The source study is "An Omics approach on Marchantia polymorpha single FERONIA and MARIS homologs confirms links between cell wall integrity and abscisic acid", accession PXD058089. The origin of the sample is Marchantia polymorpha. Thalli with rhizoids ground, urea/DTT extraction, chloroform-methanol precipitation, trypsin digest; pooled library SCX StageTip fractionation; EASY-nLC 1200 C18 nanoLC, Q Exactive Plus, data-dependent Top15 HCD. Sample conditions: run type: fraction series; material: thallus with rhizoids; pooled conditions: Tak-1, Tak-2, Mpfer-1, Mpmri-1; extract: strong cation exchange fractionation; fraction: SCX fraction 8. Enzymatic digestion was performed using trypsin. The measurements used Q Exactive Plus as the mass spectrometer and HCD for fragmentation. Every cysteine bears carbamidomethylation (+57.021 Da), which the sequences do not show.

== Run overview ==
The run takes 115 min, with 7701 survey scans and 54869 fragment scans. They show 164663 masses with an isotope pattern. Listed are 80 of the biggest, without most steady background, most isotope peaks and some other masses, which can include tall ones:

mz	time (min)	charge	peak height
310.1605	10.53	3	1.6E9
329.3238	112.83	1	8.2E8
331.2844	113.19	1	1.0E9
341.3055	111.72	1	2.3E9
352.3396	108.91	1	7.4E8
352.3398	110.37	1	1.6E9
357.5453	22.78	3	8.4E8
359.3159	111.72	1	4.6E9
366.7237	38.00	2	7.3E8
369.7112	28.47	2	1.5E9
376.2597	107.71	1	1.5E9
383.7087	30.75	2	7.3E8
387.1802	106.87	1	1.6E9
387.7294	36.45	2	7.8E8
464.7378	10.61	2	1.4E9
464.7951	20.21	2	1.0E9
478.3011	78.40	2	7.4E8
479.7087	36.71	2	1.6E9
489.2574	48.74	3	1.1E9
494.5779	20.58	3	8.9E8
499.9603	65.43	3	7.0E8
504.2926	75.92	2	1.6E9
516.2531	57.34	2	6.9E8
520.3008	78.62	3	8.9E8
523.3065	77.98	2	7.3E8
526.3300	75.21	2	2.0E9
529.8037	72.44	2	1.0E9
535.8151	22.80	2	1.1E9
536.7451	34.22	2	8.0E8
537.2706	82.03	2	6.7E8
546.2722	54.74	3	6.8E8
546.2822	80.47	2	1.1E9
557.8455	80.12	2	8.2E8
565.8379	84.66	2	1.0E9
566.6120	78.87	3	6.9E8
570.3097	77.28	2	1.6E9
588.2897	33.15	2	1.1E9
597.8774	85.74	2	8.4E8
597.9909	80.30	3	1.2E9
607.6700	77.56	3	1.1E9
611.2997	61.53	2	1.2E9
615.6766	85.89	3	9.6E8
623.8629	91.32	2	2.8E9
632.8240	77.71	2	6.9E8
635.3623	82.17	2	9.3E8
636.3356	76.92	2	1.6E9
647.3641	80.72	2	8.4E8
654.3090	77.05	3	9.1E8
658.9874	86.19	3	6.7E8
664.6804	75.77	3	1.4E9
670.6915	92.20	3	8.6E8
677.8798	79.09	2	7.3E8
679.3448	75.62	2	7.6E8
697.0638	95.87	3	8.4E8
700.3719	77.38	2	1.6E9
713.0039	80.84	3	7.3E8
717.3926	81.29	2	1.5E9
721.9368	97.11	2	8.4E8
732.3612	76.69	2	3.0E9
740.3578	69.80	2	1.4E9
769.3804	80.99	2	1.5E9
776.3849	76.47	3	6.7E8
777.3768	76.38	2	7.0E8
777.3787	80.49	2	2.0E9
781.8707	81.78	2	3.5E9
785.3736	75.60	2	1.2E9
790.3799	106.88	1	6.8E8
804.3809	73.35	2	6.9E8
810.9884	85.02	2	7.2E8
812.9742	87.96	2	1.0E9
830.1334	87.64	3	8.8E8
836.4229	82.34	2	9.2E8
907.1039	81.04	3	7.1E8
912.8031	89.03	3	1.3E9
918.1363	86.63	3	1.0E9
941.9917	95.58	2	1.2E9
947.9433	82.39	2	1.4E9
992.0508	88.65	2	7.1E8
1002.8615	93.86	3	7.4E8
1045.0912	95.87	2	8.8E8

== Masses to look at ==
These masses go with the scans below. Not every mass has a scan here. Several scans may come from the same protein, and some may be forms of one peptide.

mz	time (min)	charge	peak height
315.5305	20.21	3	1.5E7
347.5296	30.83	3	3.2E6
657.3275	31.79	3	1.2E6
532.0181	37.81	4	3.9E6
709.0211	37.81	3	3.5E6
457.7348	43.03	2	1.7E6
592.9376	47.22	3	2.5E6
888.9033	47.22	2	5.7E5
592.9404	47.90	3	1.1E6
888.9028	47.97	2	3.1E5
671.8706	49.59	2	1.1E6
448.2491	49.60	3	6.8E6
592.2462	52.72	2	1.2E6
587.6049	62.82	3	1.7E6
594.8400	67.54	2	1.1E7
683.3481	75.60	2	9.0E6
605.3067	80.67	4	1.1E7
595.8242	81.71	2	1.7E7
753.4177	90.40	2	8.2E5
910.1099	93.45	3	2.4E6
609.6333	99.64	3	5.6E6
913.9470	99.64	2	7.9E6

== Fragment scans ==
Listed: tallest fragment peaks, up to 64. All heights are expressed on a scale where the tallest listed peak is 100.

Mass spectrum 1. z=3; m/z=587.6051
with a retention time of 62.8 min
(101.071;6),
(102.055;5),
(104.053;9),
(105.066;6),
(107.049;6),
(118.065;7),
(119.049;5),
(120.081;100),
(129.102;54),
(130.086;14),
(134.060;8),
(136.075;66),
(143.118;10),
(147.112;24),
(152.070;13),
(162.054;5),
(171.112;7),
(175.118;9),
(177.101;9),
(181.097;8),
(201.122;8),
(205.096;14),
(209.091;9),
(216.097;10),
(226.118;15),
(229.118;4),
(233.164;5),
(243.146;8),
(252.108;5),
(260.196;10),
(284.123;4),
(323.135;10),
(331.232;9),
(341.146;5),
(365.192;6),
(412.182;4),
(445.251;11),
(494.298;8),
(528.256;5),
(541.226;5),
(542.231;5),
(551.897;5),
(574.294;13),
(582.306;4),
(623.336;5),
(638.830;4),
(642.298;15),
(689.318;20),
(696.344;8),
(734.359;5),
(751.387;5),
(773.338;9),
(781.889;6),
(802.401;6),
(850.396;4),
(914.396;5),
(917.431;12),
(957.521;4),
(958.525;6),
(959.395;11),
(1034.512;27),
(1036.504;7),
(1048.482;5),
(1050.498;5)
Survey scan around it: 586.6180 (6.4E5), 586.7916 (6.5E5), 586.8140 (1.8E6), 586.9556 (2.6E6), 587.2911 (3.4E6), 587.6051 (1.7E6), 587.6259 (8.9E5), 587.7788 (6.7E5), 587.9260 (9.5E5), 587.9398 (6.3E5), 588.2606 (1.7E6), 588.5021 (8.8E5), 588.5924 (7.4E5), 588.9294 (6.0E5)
Assigned peaks: 136.08: imm Y | 689.32: y6 | 642.30: b5 | 574.29: y5 | 917.43: y8 | 959.40: b8 | 445.25: y4 | 104.05: imm M | 773.34: b6 | 175.12: y1 | 365.19: b3 | 802.40: y7 | 528.26: b4 | 252.11: b2 | 102.06: imm E
Best match: NHLYNMADIDEGVNR
How sure: near certain
Source protein: Galactosyl transferase GMA12/MNN10 family protein (AXG93_4079s1060, A0A176VTF4)

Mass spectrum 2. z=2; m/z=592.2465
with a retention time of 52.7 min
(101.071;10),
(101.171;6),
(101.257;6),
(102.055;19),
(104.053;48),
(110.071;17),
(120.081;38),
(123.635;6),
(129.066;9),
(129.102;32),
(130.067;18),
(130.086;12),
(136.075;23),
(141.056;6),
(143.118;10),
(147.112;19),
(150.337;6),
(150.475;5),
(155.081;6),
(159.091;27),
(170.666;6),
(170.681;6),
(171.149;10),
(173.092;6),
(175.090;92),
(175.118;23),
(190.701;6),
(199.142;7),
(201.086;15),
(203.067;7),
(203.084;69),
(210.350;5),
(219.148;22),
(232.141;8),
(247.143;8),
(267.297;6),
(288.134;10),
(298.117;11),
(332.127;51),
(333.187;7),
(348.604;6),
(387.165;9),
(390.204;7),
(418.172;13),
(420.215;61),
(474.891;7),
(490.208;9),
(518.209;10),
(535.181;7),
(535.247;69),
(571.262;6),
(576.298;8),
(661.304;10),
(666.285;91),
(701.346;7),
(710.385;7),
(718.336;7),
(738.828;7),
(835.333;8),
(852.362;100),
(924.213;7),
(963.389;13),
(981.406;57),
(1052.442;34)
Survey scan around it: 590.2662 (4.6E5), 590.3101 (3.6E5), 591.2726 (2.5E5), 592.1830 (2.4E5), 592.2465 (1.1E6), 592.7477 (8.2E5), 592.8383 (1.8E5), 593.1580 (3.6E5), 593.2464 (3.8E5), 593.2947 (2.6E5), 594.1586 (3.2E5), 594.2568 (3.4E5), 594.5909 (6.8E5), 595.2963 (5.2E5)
Assigned peaks: 852.36: y7 | 175.09: a2 | 666.29: y6 | 203.08: b2 | 535.25: y5 | 420.22: y4 | 981.41: y8 | 332.13: b3 | 104.05: imm M | 1052.44: y9 | 159.09: imm W | 175.12: y1 | 102.06: imm E | 201.09: internal-AE | 963.39: y8-H2O | 418.17: y7-NH3(2+) | 518.21: b4 | 490.21: a4 | 387.17: internal-AEW | 835.33: y7-NH3 | 232.14: y2 | 333.19: y3 | 203.07: internal-DS | 173.09: internal-AE-CO
Best match: MAEWMDSTGR
How sure: near certain
Source protein: Histidine--tRNA ligase, cytoplasmic (AXG93_3415s1320, A0A176WGV7)

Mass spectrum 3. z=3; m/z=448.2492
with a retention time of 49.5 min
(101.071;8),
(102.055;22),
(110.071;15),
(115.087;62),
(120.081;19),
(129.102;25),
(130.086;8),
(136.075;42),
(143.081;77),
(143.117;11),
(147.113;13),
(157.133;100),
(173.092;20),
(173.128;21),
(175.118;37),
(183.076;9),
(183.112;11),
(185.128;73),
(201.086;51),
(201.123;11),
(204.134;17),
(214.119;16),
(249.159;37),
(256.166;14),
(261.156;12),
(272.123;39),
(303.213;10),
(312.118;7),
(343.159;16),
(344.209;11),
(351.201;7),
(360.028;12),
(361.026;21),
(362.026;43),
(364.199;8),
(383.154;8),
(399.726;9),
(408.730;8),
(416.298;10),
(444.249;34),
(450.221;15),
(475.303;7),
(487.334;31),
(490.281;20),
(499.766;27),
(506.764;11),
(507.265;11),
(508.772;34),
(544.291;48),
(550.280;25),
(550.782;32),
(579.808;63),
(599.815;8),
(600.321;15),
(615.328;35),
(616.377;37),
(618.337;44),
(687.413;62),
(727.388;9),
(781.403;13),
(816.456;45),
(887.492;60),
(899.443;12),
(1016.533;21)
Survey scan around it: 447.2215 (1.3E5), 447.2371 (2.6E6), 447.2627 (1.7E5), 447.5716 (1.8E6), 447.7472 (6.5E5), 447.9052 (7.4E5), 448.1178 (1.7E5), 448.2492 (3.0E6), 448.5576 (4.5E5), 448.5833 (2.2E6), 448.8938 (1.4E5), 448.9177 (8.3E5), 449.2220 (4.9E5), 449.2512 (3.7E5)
Assigned peaks: 157.13: a2 | 143.08: internal-AA | 185.13: b2 | 579.81: y11(2+) | 115.09: internal-AA-CO | 687.41: y6 | 887.49: y8 | 201.09: internal-AE | 544.29: y10(2+) | 816.46: y7 | 272.12: internal-AAE | 616.38: y5 | 175.12: y1 | 615.33: y12(2+) | 444.25: y8(2+) | 508.77: y9(2+) | 487.33: y4 | 499.77: y9-H2O(2+) | 102.06: imm E | 1016.53: y9 | 173.09: internal-AE-CO | 343.16: internal-AAAE | 214.12: internal-AAA | 256.17: b3 | 344.21: y6(2+) | 303.21: y2 | 416.30: y3 | 399.73: y7-H2O(2+) | 183.08: internal-AE-H2O | 408.73: y7(2+)
Best match: LAAAEAEAEALKR
How sure: near certain
Source protein: Uncharacterized protein (Mp_3g01370, A0AAF6AWA5)

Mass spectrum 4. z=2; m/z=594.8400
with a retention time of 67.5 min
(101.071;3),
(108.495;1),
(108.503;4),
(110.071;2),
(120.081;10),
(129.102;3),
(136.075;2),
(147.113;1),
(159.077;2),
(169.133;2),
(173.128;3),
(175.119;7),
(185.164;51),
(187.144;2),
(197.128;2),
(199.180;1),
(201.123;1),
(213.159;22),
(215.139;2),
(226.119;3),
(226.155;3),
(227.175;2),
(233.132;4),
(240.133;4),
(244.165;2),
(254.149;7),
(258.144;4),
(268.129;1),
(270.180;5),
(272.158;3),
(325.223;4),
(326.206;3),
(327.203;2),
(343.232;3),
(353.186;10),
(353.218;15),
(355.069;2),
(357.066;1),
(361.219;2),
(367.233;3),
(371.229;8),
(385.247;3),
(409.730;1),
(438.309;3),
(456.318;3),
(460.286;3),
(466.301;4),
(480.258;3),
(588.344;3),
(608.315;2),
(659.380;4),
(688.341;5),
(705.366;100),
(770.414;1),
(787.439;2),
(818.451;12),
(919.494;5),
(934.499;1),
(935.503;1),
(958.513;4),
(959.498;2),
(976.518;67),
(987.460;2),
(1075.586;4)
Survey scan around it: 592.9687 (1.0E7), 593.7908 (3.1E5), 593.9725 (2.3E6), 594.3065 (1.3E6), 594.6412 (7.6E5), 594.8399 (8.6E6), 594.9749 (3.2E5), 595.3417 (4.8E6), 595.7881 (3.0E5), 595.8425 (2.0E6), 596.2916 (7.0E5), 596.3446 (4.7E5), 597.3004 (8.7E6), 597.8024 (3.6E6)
Assigned peaks: 705.37: y6 | 976.52: y9 | 185.16: a2 | 213.16: b2 | 353.22: b4-H2O | 818.45: y7 | 120.08: imm F | 353.19: y6(2+) | 371.23: b4 | 254.15: internal-GTI-H2O | 175.12: y1 | 919.49: y8 | 270.18: b3 | 688.34: y6-NH3 | 240.13: internal-VGT-H2O | 466.30: b5-H2O | 1075.59: y10 | 258.14: internal-VGT | 958.51: y9-H2O | 480.26: y4 | 272.16: internal-GTI | 226.12: internal-PQ | 343.23: a4 | 101.07: imm Q | 608.32: y5 | 159.08: internal-GT | 959.50: y9-NH3 | 187.14: internal-TI-CO | 215.14: internal-TI | 197.13: internal-TI-H2O | 409.73: y7(2+)
Best match: LVGTIPQSFAR
How sure: near certain
Source protein: non-specific serine/threonine protein kinase (AXG93_2528s1250, A0A176WNW1)
Likely interfering peptide: M(ox)IDDKNIFQAQVVSR, 3+, precursor 593.97. Ions: 361.22: y3 | 460.29: y4 | 588.34: y5 | 659.38: y6 | 787.44: y7

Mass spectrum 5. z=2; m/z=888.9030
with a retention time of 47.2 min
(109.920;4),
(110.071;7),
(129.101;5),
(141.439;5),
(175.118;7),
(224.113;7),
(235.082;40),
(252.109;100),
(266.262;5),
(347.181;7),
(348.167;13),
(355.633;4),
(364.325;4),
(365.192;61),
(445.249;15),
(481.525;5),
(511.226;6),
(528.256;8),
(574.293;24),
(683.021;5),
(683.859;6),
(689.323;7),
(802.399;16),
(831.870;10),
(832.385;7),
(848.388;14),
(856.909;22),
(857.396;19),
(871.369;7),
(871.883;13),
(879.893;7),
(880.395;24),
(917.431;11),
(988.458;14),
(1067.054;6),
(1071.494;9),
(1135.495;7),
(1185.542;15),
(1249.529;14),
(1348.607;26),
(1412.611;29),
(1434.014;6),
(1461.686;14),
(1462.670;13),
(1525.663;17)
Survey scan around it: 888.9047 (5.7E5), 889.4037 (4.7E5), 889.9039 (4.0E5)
Against scan 1, this peptide measures about 16.00 Da heavier. Recurring here: scan 1's b3, b4, y1, y4, y5, y6, y7 and y8.
Assigned peaks: 252.11: b2 | 365.19: b3 | 235.08: b2-NH3 | 1412.61: y12 | 1348.61: y12-CH4SO | 880.40: parent-NH3(2+) | 574.29: y5 | 802.40: y7 | 1185.54: y11-CH4SO | 445.25: y4 | 1461.69: y13-CH4SO | 988.46: y9 | 1249.53: y11 | 348.17: b3-NH3 | 917.43: y8 | 831.87: y14(2+) | 528.26: b4 | 110.07: imm H | 879.89: parent-H2O(2+) | 347.18: b3-H2O | 1135.50: y10 | 175.12: y1 | 689.32: y6 | 224.11: a2 | 511.23: b4-NH3
Best match: NHLYNM(ox)ADIDEGVNR
How sure: near certain
Source protein: Galactosyl transferase GMA12/MNN10 family protein (AXG93_4079s1060, A0A176VTF4)

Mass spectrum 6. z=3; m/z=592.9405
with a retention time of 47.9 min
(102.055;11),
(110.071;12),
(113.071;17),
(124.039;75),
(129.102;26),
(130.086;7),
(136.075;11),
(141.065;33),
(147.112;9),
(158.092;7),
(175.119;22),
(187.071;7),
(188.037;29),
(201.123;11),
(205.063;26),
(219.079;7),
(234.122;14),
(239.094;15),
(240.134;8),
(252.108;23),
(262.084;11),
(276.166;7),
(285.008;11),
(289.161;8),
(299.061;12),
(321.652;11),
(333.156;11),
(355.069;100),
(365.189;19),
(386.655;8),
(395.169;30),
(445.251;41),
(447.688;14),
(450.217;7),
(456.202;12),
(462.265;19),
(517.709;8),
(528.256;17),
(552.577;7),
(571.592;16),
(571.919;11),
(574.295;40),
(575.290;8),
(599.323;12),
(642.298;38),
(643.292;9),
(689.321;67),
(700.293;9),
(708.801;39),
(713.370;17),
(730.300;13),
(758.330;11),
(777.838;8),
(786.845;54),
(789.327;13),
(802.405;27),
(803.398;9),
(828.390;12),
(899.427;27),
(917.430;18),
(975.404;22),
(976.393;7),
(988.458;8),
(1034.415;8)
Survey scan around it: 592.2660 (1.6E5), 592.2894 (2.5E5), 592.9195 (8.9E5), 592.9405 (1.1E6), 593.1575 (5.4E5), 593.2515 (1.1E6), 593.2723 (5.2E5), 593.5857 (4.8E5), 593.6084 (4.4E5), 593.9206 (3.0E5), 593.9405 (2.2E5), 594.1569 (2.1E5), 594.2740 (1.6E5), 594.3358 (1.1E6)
Same neutral mass as scan 5, at another charge. The peaks in common include scan 5's b4, y1, y4, y5, y6, y7, y8 and y9.
Assigned peaks: 689.32: y6 | 445.25: y4 | 574.30: y5 | 642.30: b5 | 395.17: b6(2+) | 802.41: y7 | 899.43: y8-H2O | 252.11: b2 | 975.40: b8 | 175.12: y1 | 365.19: b3 | 917.43: y8 | 528.26: b4 | 789.33: b6 | 110.07: imm H | 136.08: imm Y | 321.65: b5(2+) | 102.06: imm E | 289.16: y2 | 988.46: y9 | 386.66: b6-NH3(2+) | 158.09: y1-NH3 | 450.22: y8-H2O(2+)
Best match: NHLYNM(ox)ADIDEGVNR
How sure: very likely
Source protein: Galactosyl transferase GMA12/MNN10 family protein (AXG93_4079s1060, A0A176VTF4)

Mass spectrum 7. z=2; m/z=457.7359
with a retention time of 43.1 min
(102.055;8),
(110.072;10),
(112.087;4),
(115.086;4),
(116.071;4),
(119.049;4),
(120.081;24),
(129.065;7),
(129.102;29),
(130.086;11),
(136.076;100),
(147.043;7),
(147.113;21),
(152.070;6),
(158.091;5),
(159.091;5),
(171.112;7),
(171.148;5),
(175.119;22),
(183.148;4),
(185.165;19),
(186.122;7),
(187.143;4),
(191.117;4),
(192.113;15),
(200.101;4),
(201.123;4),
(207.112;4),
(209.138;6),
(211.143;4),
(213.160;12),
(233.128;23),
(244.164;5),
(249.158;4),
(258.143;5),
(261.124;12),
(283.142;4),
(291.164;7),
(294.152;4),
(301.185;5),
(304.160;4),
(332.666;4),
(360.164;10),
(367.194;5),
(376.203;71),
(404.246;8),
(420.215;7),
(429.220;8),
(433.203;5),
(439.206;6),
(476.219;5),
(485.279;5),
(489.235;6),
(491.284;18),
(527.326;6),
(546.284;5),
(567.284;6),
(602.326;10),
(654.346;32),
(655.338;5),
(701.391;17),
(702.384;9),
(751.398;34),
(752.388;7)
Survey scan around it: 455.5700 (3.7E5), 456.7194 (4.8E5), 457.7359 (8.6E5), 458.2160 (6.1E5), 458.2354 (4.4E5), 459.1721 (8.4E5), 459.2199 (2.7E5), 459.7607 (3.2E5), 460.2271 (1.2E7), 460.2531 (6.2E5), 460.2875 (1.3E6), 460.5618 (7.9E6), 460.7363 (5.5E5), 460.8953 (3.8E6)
Assigned peaks: 136.08: imm Y | 376.20: y7(2+) | 751.40: y7 | 654.35: y6 | 129.10: y1-H2O | 233.13: a2 | 147.11: y1 | 491.28: y5 | 261.12: b2 | 130.09: y1-NH3 | 404.25: y4 | 171.11: internal-LG | 291.16: y3 | 367.19: y7-H2O(2+) | 258.14: internal-SLG | 201.12: internal-SL
Best match: YPYSLGSK
How sure: near certain
Source protein: Galactosyl transferase GMA12/MNN10 family protein (AXG93_4079s1060, A0A176VTF4)

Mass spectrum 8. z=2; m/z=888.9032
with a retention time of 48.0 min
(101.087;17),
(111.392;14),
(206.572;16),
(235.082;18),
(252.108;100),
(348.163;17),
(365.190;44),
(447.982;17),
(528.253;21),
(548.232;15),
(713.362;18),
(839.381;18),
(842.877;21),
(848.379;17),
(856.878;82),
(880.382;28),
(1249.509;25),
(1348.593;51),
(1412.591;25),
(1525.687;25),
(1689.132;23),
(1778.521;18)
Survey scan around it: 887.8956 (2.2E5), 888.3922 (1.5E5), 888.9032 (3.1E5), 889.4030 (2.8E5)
Same precursor as scan 5. Shared peaks include scan 5's b2, b3, b4 and y12.
Assigned peaks: 252.11: b2 | 365.19: b3 | 880.38: parent-NH3(2+) | 1525.69: y13 | 1412.59: y12 | 528.25: b4 | 235.08: b2-NH3 | 348.16: b3-NH3
Best match: NHLYNM(ox)ADIDEGVNR
How sure: toss-up
Source protein: Galactosyl transferase GMA12/MNN10 family protein (AXG93_4079s1060, A0A176VTF4), if the peptide is right

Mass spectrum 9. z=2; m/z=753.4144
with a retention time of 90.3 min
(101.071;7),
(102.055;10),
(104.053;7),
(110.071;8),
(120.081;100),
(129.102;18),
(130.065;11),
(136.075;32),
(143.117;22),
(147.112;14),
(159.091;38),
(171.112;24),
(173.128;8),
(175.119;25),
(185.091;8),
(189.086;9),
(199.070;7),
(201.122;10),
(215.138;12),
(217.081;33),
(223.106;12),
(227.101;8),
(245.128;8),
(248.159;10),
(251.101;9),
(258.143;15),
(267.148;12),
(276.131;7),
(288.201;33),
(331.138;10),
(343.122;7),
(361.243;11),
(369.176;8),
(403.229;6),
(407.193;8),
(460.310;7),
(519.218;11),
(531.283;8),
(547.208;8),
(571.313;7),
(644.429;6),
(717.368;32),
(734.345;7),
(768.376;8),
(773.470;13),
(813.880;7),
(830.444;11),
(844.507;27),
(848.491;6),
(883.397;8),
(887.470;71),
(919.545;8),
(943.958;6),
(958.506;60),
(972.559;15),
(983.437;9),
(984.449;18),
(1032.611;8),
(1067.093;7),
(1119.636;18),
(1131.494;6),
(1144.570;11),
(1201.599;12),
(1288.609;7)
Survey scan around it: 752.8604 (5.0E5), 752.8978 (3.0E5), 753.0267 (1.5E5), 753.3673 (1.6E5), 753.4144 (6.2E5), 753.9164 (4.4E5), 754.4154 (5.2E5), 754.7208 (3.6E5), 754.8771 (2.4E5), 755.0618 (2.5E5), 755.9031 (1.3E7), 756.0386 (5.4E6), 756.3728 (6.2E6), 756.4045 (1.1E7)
Assigned peaks: 120.08: imm F | 844.51: y8 | 171.11: b2 | 143.12: a2 | 129.10: y1-H2O | 1119.64: y10 | 258.14: b3 | 972.56: y9 | 147.11: y1 | 773.47: y7 | 361.24: y3 | 102.06: imm E | 248.16: y2 | 369.18: b4-H2O | 460.31: y4 | 101.07: imm Q | 644.43: y6
Best match: GLSEFQAEIAVLTK
How sure: near certain
Source protein: non-specific serine/threonine protein kinase (AXG93_2528s1250, A0A176WNW1)

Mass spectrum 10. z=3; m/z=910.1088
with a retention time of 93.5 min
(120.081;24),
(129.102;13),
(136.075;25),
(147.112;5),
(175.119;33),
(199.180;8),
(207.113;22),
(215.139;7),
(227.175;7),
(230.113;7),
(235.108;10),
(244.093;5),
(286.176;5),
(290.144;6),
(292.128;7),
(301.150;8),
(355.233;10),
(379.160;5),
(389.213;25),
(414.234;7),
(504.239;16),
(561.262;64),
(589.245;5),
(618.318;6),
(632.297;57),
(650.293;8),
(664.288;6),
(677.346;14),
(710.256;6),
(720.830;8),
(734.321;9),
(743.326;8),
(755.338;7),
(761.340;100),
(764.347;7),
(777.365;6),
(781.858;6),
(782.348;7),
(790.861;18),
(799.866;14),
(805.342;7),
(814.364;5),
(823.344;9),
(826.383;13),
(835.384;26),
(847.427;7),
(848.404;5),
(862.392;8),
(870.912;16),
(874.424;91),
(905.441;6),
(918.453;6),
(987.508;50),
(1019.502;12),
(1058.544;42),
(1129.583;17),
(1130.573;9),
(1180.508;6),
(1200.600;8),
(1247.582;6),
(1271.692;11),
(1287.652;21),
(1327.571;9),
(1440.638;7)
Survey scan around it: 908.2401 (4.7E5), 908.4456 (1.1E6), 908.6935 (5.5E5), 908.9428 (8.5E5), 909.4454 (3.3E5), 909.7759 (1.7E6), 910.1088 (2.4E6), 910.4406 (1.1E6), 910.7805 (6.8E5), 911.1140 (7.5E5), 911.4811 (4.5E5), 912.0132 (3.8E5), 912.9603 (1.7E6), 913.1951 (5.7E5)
Assigned peaks: 761.34: y7 | 874.42: y8 | 561.26: y5 | 632.30: y6 | 987.51: y9 | 1058.54: y10 | 175.12: y1 | 835.38: b16(2+) | 389.21: y3 | 136.08: imm Y | 120.08: imm F | 207.11: a2 | 1287.65: y13 | 790.86: b15-H2O(2+) | 1129.58: y11 | 870.91: b17(2+) | 504.24: y4 | 799.87: b15(2+) | 826.38: b16-H2O(2+) | 235.11: b2 | 823.34: b8 | 1327.57: b12 | 720.83: b13(2+) | 301.15: internal-SAAA | 743.33: y7-H2O | 199.18: internal-LL-CO | 862.39: b17-NH3(2+) | 230.11: internal-SAA | 755.34: b14-H2O(2+) | 292.13: b3 | 764.35: b14(2+) | 227.18: internal-LL | 664.29: b12(2+) | 290.14: y2 | 1180.51: b11 | 710.26: b7 | 244.09: internal-AGD | 379.16: b4
Best match: AYGSSDELKDNFLSAAALLEAGDVDR isolated at M+1
How sure: near certain
Source protein: Uncharacterized protein (Mp_3g01370, A0AAF6AWA5)

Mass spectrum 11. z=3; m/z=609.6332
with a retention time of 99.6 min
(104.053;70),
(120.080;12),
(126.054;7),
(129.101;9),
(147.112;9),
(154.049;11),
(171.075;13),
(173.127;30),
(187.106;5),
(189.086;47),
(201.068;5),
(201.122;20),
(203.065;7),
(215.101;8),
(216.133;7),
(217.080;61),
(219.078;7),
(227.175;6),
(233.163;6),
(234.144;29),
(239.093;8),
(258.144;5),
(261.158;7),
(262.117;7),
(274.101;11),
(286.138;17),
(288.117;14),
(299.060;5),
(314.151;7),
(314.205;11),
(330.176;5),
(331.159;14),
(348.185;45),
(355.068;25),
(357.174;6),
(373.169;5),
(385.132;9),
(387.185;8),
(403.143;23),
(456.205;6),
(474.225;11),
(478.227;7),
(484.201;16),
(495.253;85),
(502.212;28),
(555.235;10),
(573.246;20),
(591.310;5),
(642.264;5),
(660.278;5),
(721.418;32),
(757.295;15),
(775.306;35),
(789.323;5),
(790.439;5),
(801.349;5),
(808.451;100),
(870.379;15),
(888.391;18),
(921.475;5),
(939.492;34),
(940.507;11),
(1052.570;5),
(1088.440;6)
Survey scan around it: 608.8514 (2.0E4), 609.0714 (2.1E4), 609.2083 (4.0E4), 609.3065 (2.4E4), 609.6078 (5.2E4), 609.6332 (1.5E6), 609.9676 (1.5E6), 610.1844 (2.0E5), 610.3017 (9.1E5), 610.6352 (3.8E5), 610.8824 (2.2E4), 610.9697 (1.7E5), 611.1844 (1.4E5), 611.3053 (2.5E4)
Assigned peaks: 808.45: y7 | 495.25: y4 | 104.05: imm M | 217.08: b2 | 189.09: a2 | 348.19: y3 | 775.31: b8 | 939.49: y8 | 721.42: y6 | 173.13: internal-SI-CO | 234.14: y2 | 502.21: b5 | 403.14: b4 | 201.12: internal-SI | 573.25: b6 | 888.39: b9 | 286.14: internal-ADV | 484.20: b5-H2O | 757.30: b8-H2O | 870.38: b9-H2O | 288.12: b3 | 331.16: y3-NH3 | 120.08: imm F | 274.10: internal-ASD | 314.21: internal-SIL | 555.24: b6-H2O | 385.13: b4-H2O | 129.10: y1-H2O | 147.11: y1 | 215.10: internal-DV | 387.19: internal-ASDL | 203.07: internal-SD | 478.23: y4-NH3 | 261.16: internal-LF | 216.13: y2-H2O | 262.12: internal-FN | 219.08: internal-MS | 357.17: internal-ADVA | 227.18: internal-IL | 233.16: internal-LF-CO | 1088.44: b11-H2O | 373.17: internal-DVAS | 330.18: y3-H2O | 201.07: internal-MS-H2O | 642.26: b7-H2O | 790.44: y7-H2O | 921.48: y8-H2O | 258.14: internal-VAS | 187.11: internal-DV-CO | 1052.57: y9 | 660.28: b7 | 591.31: y5-NH3
Best match: SEADVASDLMSILFNSK
How sure: near certain
Source protein: Histidine--tRNA ligase, cytoplasmic (AXG93_3415s1320, A0A176WGV7)

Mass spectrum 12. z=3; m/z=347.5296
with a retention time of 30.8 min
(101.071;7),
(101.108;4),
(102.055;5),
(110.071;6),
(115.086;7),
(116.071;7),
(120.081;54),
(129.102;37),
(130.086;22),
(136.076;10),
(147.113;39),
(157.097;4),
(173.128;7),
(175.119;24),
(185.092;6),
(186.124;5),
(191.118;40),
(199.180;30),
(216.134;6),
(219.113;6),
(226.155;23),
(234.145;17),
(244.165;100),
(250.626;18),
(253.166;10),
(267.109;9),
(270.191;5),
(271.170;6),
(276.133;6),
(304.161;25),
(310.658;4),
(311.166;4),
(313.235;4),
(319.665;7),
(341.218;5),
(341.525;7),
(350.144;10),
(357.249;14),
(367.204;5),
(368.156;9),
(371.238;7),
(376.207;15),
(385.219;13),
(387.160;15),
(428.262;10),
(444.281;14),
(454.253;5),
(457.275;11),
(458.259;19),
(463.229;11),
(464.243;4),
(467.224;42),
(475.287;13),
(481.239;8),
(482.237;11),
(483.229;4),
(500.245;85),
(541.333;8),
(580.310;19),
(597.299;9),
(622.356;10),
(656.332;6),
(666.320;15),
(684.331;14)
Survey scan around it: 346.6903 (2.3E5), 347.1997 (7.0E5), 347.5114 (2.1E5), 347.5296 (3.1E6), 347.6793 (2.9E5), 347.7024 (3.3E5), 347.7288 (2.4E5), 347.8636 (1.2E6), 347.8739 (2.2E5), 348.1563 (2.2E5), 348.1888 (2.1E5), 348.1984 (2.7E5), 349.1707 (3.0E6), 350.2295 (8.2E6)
Assigned peaks: 244.17: y2 | 500.25: b4 | 147.11: y1 | 129.10: y1-H2O | 226.16: y2-H2O | 130.09: y1-NH3 | 250.63: b4(2+) | 387.16: internal-RDD | 666.32: b6-H2O | 444.28: y4 | 357.25: y3 | 684.33: b6 | 385.22: b3 | 482.24: b4-H2O | 253.17: b2-NH3 | 597.30: b5 | 541.33: y5 | 341.53: parent-H2O(3+) | 185.09: internal-PS | 271.17: y5(2+) | 656.33: a6 | 270.19: b2 | 101.11: imm K | 157.10: internal-PS-CO | 464.24: y8(2+)
Best match: LRDDPSLPK
How sure: near certain
Source protein: Galactosyl transferase GMA12/MNN10 family protein (AXG93_4079s1060, A0A176VTF4)

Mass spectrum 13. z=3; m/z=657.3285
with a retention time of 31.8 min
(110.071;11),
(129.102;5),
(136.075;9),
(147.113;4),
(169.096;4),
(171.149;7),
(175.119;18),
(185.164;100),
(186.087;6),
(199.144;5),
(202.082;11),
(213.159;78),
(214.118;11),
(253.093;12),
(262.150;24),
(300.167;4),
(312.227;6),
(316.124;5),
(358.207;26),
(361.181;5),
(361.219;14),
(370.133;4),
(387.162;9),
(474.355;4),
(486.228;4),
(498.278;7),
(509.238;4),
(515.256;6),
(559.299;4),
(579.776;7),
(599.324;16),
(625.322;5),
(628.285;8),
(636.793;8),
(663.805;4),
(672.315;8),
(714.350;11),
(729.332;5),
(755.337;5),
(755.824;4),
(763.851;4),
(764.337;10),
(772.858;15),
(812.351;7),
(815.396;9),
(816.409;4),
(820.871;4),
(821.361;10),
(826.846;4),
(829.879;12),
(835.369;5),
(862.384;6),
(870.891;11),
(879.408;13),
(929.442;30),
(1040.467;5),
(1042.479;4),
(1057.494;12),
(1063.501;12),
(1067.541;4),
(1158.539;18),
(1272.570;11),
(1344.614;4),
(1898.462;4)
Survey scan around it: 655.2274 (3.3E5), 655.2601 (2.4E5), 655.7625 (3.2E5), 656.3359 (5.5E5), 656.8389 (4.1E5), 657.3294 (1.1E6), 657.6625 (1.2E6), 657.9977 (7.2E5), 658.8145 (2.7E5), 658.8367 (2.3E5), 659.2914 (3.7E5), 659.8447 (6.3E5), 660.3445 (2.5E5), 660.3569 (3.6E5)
Assigned peaks: 185.16: a2 | 213.16: b2 | 929.44: y8 | 262.15: y2 | 175.12: y1 | 1158.54: y10 | 599.32: y5 | 772.86: y14(2+) | 361.22: y3 | 879.41: y16(2+) | 829.88: y15(2+) | 1057.49: y9 | 714.35: y6 | 870.89: y16-NH3(2+) | 214.12: internal-VN | 202.08: internal-NS | 1272.57: y11 | 110.07: imm H | 821.36: y15-NH3(2+) | 764.34: y14-NH3(2+) | 815.40: y7 | 387.16: internal-NSNA | 672.32: y12(2+) | 628.29: y11-NH3(2+) | 636.79: y11(2+) | 171.15: internal-VV-CO | 498.28: y4 | 579.78: y10(2+) | 312.23: b3 | 186.09: internal-NA | 199.14: internal-VV | 729.33: y13(2+) | 1040.47: y9-NH3 | 316.12: internal-NSN | 763.85: y14-H2O(2+) | 663.81: y12-NH3(2+) | 300.17: y5(2+) | 820.87: y15-H2O(2+)
Best match: IVVNSNANTQNTDTHVSR
How sure: near certain
Source protein: non-specific serine/threonine protein kinase (AXG93_2528s1250, A0A176WNW1)

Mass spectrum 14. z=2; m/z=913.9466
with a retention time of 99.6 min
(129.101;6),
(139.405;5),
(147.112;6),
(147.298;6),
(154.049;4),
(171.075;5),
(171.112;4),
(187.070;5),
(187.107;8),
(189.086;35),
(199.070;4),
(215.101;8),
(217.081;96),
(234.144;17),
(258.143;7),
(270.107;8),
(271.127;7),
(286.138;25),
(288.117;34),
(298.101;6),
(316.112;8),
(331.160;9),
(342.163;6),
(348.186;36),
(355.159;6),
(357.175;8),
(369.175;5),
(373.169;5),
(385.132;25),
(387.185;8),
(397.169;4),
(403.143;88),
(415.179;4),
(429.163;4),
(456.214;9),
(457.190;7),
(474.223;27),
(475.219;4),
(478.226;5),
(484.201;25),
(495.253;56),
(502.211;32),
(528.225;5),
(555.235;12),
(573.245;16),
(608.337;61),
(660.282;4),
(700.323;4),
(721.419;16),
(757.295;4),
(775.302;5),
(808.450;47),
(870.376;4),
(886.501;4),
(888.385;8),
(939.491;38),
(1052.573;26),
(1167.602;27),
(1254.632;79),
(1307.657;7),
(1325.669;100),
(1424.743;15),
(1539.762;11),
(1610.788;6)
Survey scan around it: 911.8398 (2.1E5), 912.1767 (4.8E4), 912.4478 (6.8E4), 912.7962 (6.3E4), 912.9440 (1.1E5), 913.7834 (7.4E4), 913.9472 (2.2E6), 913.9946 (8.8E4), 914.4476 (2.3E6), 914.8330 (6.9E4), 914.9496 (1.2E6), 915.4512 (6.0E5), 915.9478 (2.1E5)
The same neutral mass as scan 11, at another charge and at about the same time. Recurring here: scan 11's y1, y2, y3, y4, y6, y7, y8 and y9.
Assigned peaks: 1325.67: y12 | 217.08: b2 | 403.14: b4 | 1254.63: y11 | 608.34: y5 | 495.25: y4 | 808.45: y7 | 939.49: y8 | 348.19: y3 | 189.09: a2 | 288.12: b3 | 502.21: b5 | 1167.60: y10 | 1052.57: y9 | 484.20: b5-H2O | 385.13: b4-H2O | 286.14: internal-ADV | 234.14: y2 | 721.42: y6 | 573.25: b6 | 1424.74: y13 | 555.24: b6-H2O | 1539.76: y14 | 331.16: y3-NH3 | 270.11: b3-H2O | 215.10: internal-DV | 187.11: internal-DV-CO | 888.39: b9 | 316.11: internal-EAD | 357.18: internal-ADVA | 387.19: internal-ASDL | 258.14: internal-VAS | 1307.66: y12-H2O | 147.11: y1 | 1610.79: y15 | 298.10: internal-EAD-H2O | 129.10: y1-H2O | 775.30: b8 | 478.23: y4-NH3 | 187.07: internal-AD | 373.17: internal-DVAS | 870.38: b9-H2O | 415.18: internal-EADV | 199.07: b2-H2O | 171.11: internal-VA | 660.28: b7 | 757.30: b8-H2O
Best match: SEADVASDLMSILFNSK
How sure: near certain
Source protein: Histidine--tRNA ligase, cytoplasmic (AXG93_3415s1320, A0A176WGV7)

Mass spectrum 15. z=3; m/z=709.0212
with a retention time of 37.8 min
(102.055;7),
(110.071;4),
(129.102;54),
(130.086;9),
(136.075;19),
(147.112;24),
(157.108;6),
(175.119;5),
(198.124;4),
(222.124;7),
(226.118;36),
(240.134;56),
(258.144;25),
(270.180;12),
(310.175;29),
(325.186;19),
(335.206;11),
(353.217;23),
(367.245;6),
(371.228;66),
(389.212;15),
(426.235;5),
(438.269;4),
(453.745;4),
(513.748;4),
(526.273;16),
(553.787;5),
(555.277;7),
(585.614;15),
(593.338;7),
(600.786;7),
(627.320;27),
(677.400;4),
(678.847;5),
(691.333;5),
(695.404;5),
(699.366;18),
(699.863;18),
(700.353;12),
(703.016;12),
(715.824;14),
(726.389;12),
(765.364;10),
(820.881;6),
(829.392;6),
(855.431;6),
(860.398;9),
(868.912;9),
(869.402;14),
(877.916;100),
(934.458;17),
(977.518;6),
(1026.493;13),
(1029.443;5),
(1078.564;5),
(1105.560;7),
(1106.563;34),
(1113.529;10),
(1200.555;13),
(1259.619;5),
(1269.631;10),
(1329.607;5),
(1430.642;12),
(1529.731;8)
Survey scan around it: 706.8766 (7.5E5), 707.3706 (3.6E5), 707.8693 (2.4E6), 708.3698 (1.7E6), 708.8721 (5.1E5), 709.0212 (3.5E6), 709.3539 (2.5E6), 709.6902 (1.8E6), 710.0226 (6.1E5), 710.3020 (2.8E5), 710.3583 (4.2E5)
Assigned peaks: 877.92: y17(2+) | 371.23: b3 | 240.13: b2-H2O | 129.10: y1-H2O | 226.12: internal-PQ | 627.32: y6 | 258.14: b2 | 147.11: y1 | 353.22: b3-H2O | 325.19: internal-PQV | 934.46: y18(2+) | 526.27: y5 | 585.61: y17(3+) | 389.21: y4 | 715.82: y14(2+) | 869.40: y17-NH3(2+) | 1026.49: y10 | 1200.56: y12 | 726.39: y7 | 703.02: parent-H2O(3+) | 1430.64: y14 | 765.36: y15(2+) | 1113.53: y11 | 130.09: y1-NH3 | 860.40: b16-NH3(2+) | 868.91: b16(2+) | 1529.73: y15 | 102.06: a1 | 555.28: internal-PQVTE | 600.79: y12(2+) | 855.43: y8 | 829.39: y16(2+) | 820.88: y16-NH3(2+) | 426.24: internal-PQVT | 691.33: b13-H2O(2+) | 695.40: b6 | 1329.61: y13 | 677.40: b6-H2O | 198.12: internal-PQ-CO | 110.07: imm H | 513.75: y10(2+) | 438.27: internal-LPQV
Best match: EKLPQVTESSGNEVTHGNAK
How sure: near certain
Source protein: Histidine--tRNA ligase, cytoplasmic (AXG93_3415s1320, A0A176WGV7)

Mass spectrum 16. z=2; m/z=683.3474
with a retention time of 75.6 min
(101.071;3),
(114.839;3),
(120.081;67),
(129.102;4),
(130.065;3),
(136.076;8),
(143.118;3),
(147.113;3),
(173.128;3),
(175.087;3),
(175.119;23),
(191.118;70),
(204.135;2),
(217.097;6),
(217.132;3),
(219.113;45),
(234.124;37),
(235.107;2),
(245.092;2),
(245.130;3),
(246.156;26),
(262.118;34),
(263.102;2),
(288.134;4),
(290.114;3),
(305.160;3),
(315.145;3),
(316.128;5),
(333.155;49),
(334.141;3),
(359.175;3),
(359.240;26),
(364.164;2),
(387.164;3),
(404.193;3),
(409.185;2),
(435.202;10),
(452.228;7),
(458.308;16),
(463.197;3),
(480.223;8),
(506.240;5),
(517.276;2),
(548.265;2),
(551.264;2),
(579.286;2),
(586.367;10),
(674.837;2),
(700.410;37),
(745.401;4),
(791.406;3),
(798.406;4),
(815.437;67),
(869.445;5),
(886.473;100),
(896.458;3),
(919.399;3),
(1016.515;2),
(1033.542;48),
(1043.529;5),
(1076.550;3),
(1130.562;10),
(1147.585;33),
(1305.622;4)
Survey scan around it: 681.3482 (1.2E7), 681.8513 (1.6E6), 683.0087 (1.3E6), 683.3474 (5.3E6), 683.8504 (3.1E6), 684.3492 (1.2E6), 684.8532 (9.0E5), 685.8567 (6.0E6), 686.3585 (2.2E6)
Assigned peaks: 886.47: y8 | 191.12: a2 | 120.08: imm F | 815.44: y7 | 333.16: b3 | 1033.54: y9 | 219.11: b2 | 234.12: internal-FN-CO | 700.41: y6 | 262.12: internal-FN | 1147.59: y10 | 359.24: y3 | 246.16: y2 | 175.12: y1 | 458.31: y4 | 586.37: y5 | 1130.56: y10-NH3 | 480.22: b4 | 452.23: a4 | 316.13: b3-NH3 | 869.45: y8-NH3 | 798.41: y7-NH3 | 334.14: internal-FAD | 463.20: b4-NH3 | 315.15: b3-H2O | 305.16: a3 | 101.07: imm Q | 409.19: internal-FNF | 1016.52: y9-NH3 | 674.84: parent-NH3(2+) | 551.26: b5 | 517.28: y9(2+)
Best match: AFNFADNQVLAR
How sure: near certain
Source protein: Galactosyl transferase GMA12/MNN10 family protein (AXG93_4079s1060, A0A176VTF4)

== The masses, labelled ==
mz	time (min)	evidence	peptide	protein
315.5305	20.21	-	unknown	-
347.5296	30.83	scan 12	LRDDPSLPK	Galactosyl transferase GMA12/MNN10 family protein (A0A176VTF4)
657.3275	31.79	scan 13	IVVNSNANTQNTDTHVSR	non-specific serine/threonine protein kinase (A0A176WNW1)
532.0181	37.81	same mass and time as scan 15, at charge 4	EKLPQVTESSGNEVTHGNAK	Histidine--tRNA ligase, cytoplasmic (A0A176WGV7)
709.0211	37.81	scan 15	EKLPQVTESSGNEVTHGNAK	Histidine--tRNA ligase, cytoplasmic (A0A176WGV7)
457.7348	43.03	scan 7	YPYSLGSK	Galactosyl transferase GMA12/MNN10 family protein (A0A176VTF4)
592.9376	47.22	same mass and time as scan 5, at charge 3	NHLYNM(ox)ADIDEGVNR	Galactosyl transferase GMA12/MNN10 family protein (A0A176VTF4)
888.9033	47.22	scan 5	NHLYNM(ox)ADIDEGVNR	Galactosyl transferase GMA12/MNN10 family protein (A0A176VTF4)
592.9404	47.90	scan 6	NHLYNM(ox)ADIDEGVNR	Galactosyl transferase GMA12/MNN10 family protein (A0A176VTF4)
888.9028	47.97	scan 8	NHLYNM(ox)ADIDEGVNR (uncertain)	Galactosyl transferase GMA12/MNN10 family protein (A0A176VTF4), if the peptide is right
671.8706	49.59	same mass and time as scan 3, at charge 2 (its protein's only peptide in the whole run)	LAAAEAEAEALKR	Uncharacterized protein (A0AAF6AWA5) (rests on one peptide)
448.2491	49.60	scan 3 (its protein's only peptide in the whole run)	LAAAEAEAEALKR	Uncharacterized protein (A0AAF6AWA5) (rests on one peptide)
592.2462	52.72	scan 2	MAEWMDSTGR	Histidine--tRNA ligase, cytoplasmic (A0A176WGV7)
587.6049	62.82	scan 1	NHLYNMADIDEGVNR	Galactosyl transferase GMA12/MNN10 family protein (A0A176VTF4)
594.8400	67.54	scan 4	LVGTIPQSFAR	non-specific serine/threonine protein kinase (A0A176WNW1)
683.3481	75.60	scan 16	AFNFADNQVLAR	Galactosyl transferase GMA12/MNN10 family protein (A0A176VTF4)
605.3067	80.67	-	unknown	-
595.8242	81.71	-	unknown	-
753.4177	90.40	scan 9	GLSEFQAEIAVLTK	non-specific serine/threonine protein kinase (A0A176WNW1)
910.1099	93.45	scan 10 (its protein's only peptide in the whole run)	AYGSSDELKDNFLSAAALLEAGDVDR isolated at M+1	Uncharacterized protein (A0AAF6AWA5) (rests on one peptide)
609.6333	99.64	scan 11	SEADVASDLMSILFNSK	Histidine--tRNA ligase, cytoplasmic (A0A176WGV7)
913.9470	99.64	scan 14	SEADVASDLMSILFNSK	Histidine--tRNA ligase, cytoplasmic (A0A176WGV7)

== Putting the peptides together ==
- Scans 1, 5, 6, 7, 12 and 16: 4 peptides of Galactosyl transferase GMA12/MNN10 family protein (AXG93_4079s1060, A0A176VTF4). These scans cover residues 144-151, 215-229, 384-392 and 423-434 of its 487 residues. Scan 8 may belong here too.
- Scans 2, 11, 14 and 15: 3 peptides of Histidine--tRNA ligase, cytoplasmic (AXG93_3415s1320, A0A176WGV7). These scans cover residues 252-268, 392-401 and 453-472 of its 1002 residues.
- Scans 3 and 10: 2 peptides of Uncharacterized protein (Mp_3g01370, A0AAF6AWA5). These scans cover residues 95-107 and 257-282 of its 353 residues.
- Scans 4, 9 and 13: 3 peptides of non-specific serine/threonine protein kinase (AXG93_2528s1250, A0A176WNW1). These scans cover residues 476-486, 775-792 and 861-874 of its 1165 residues.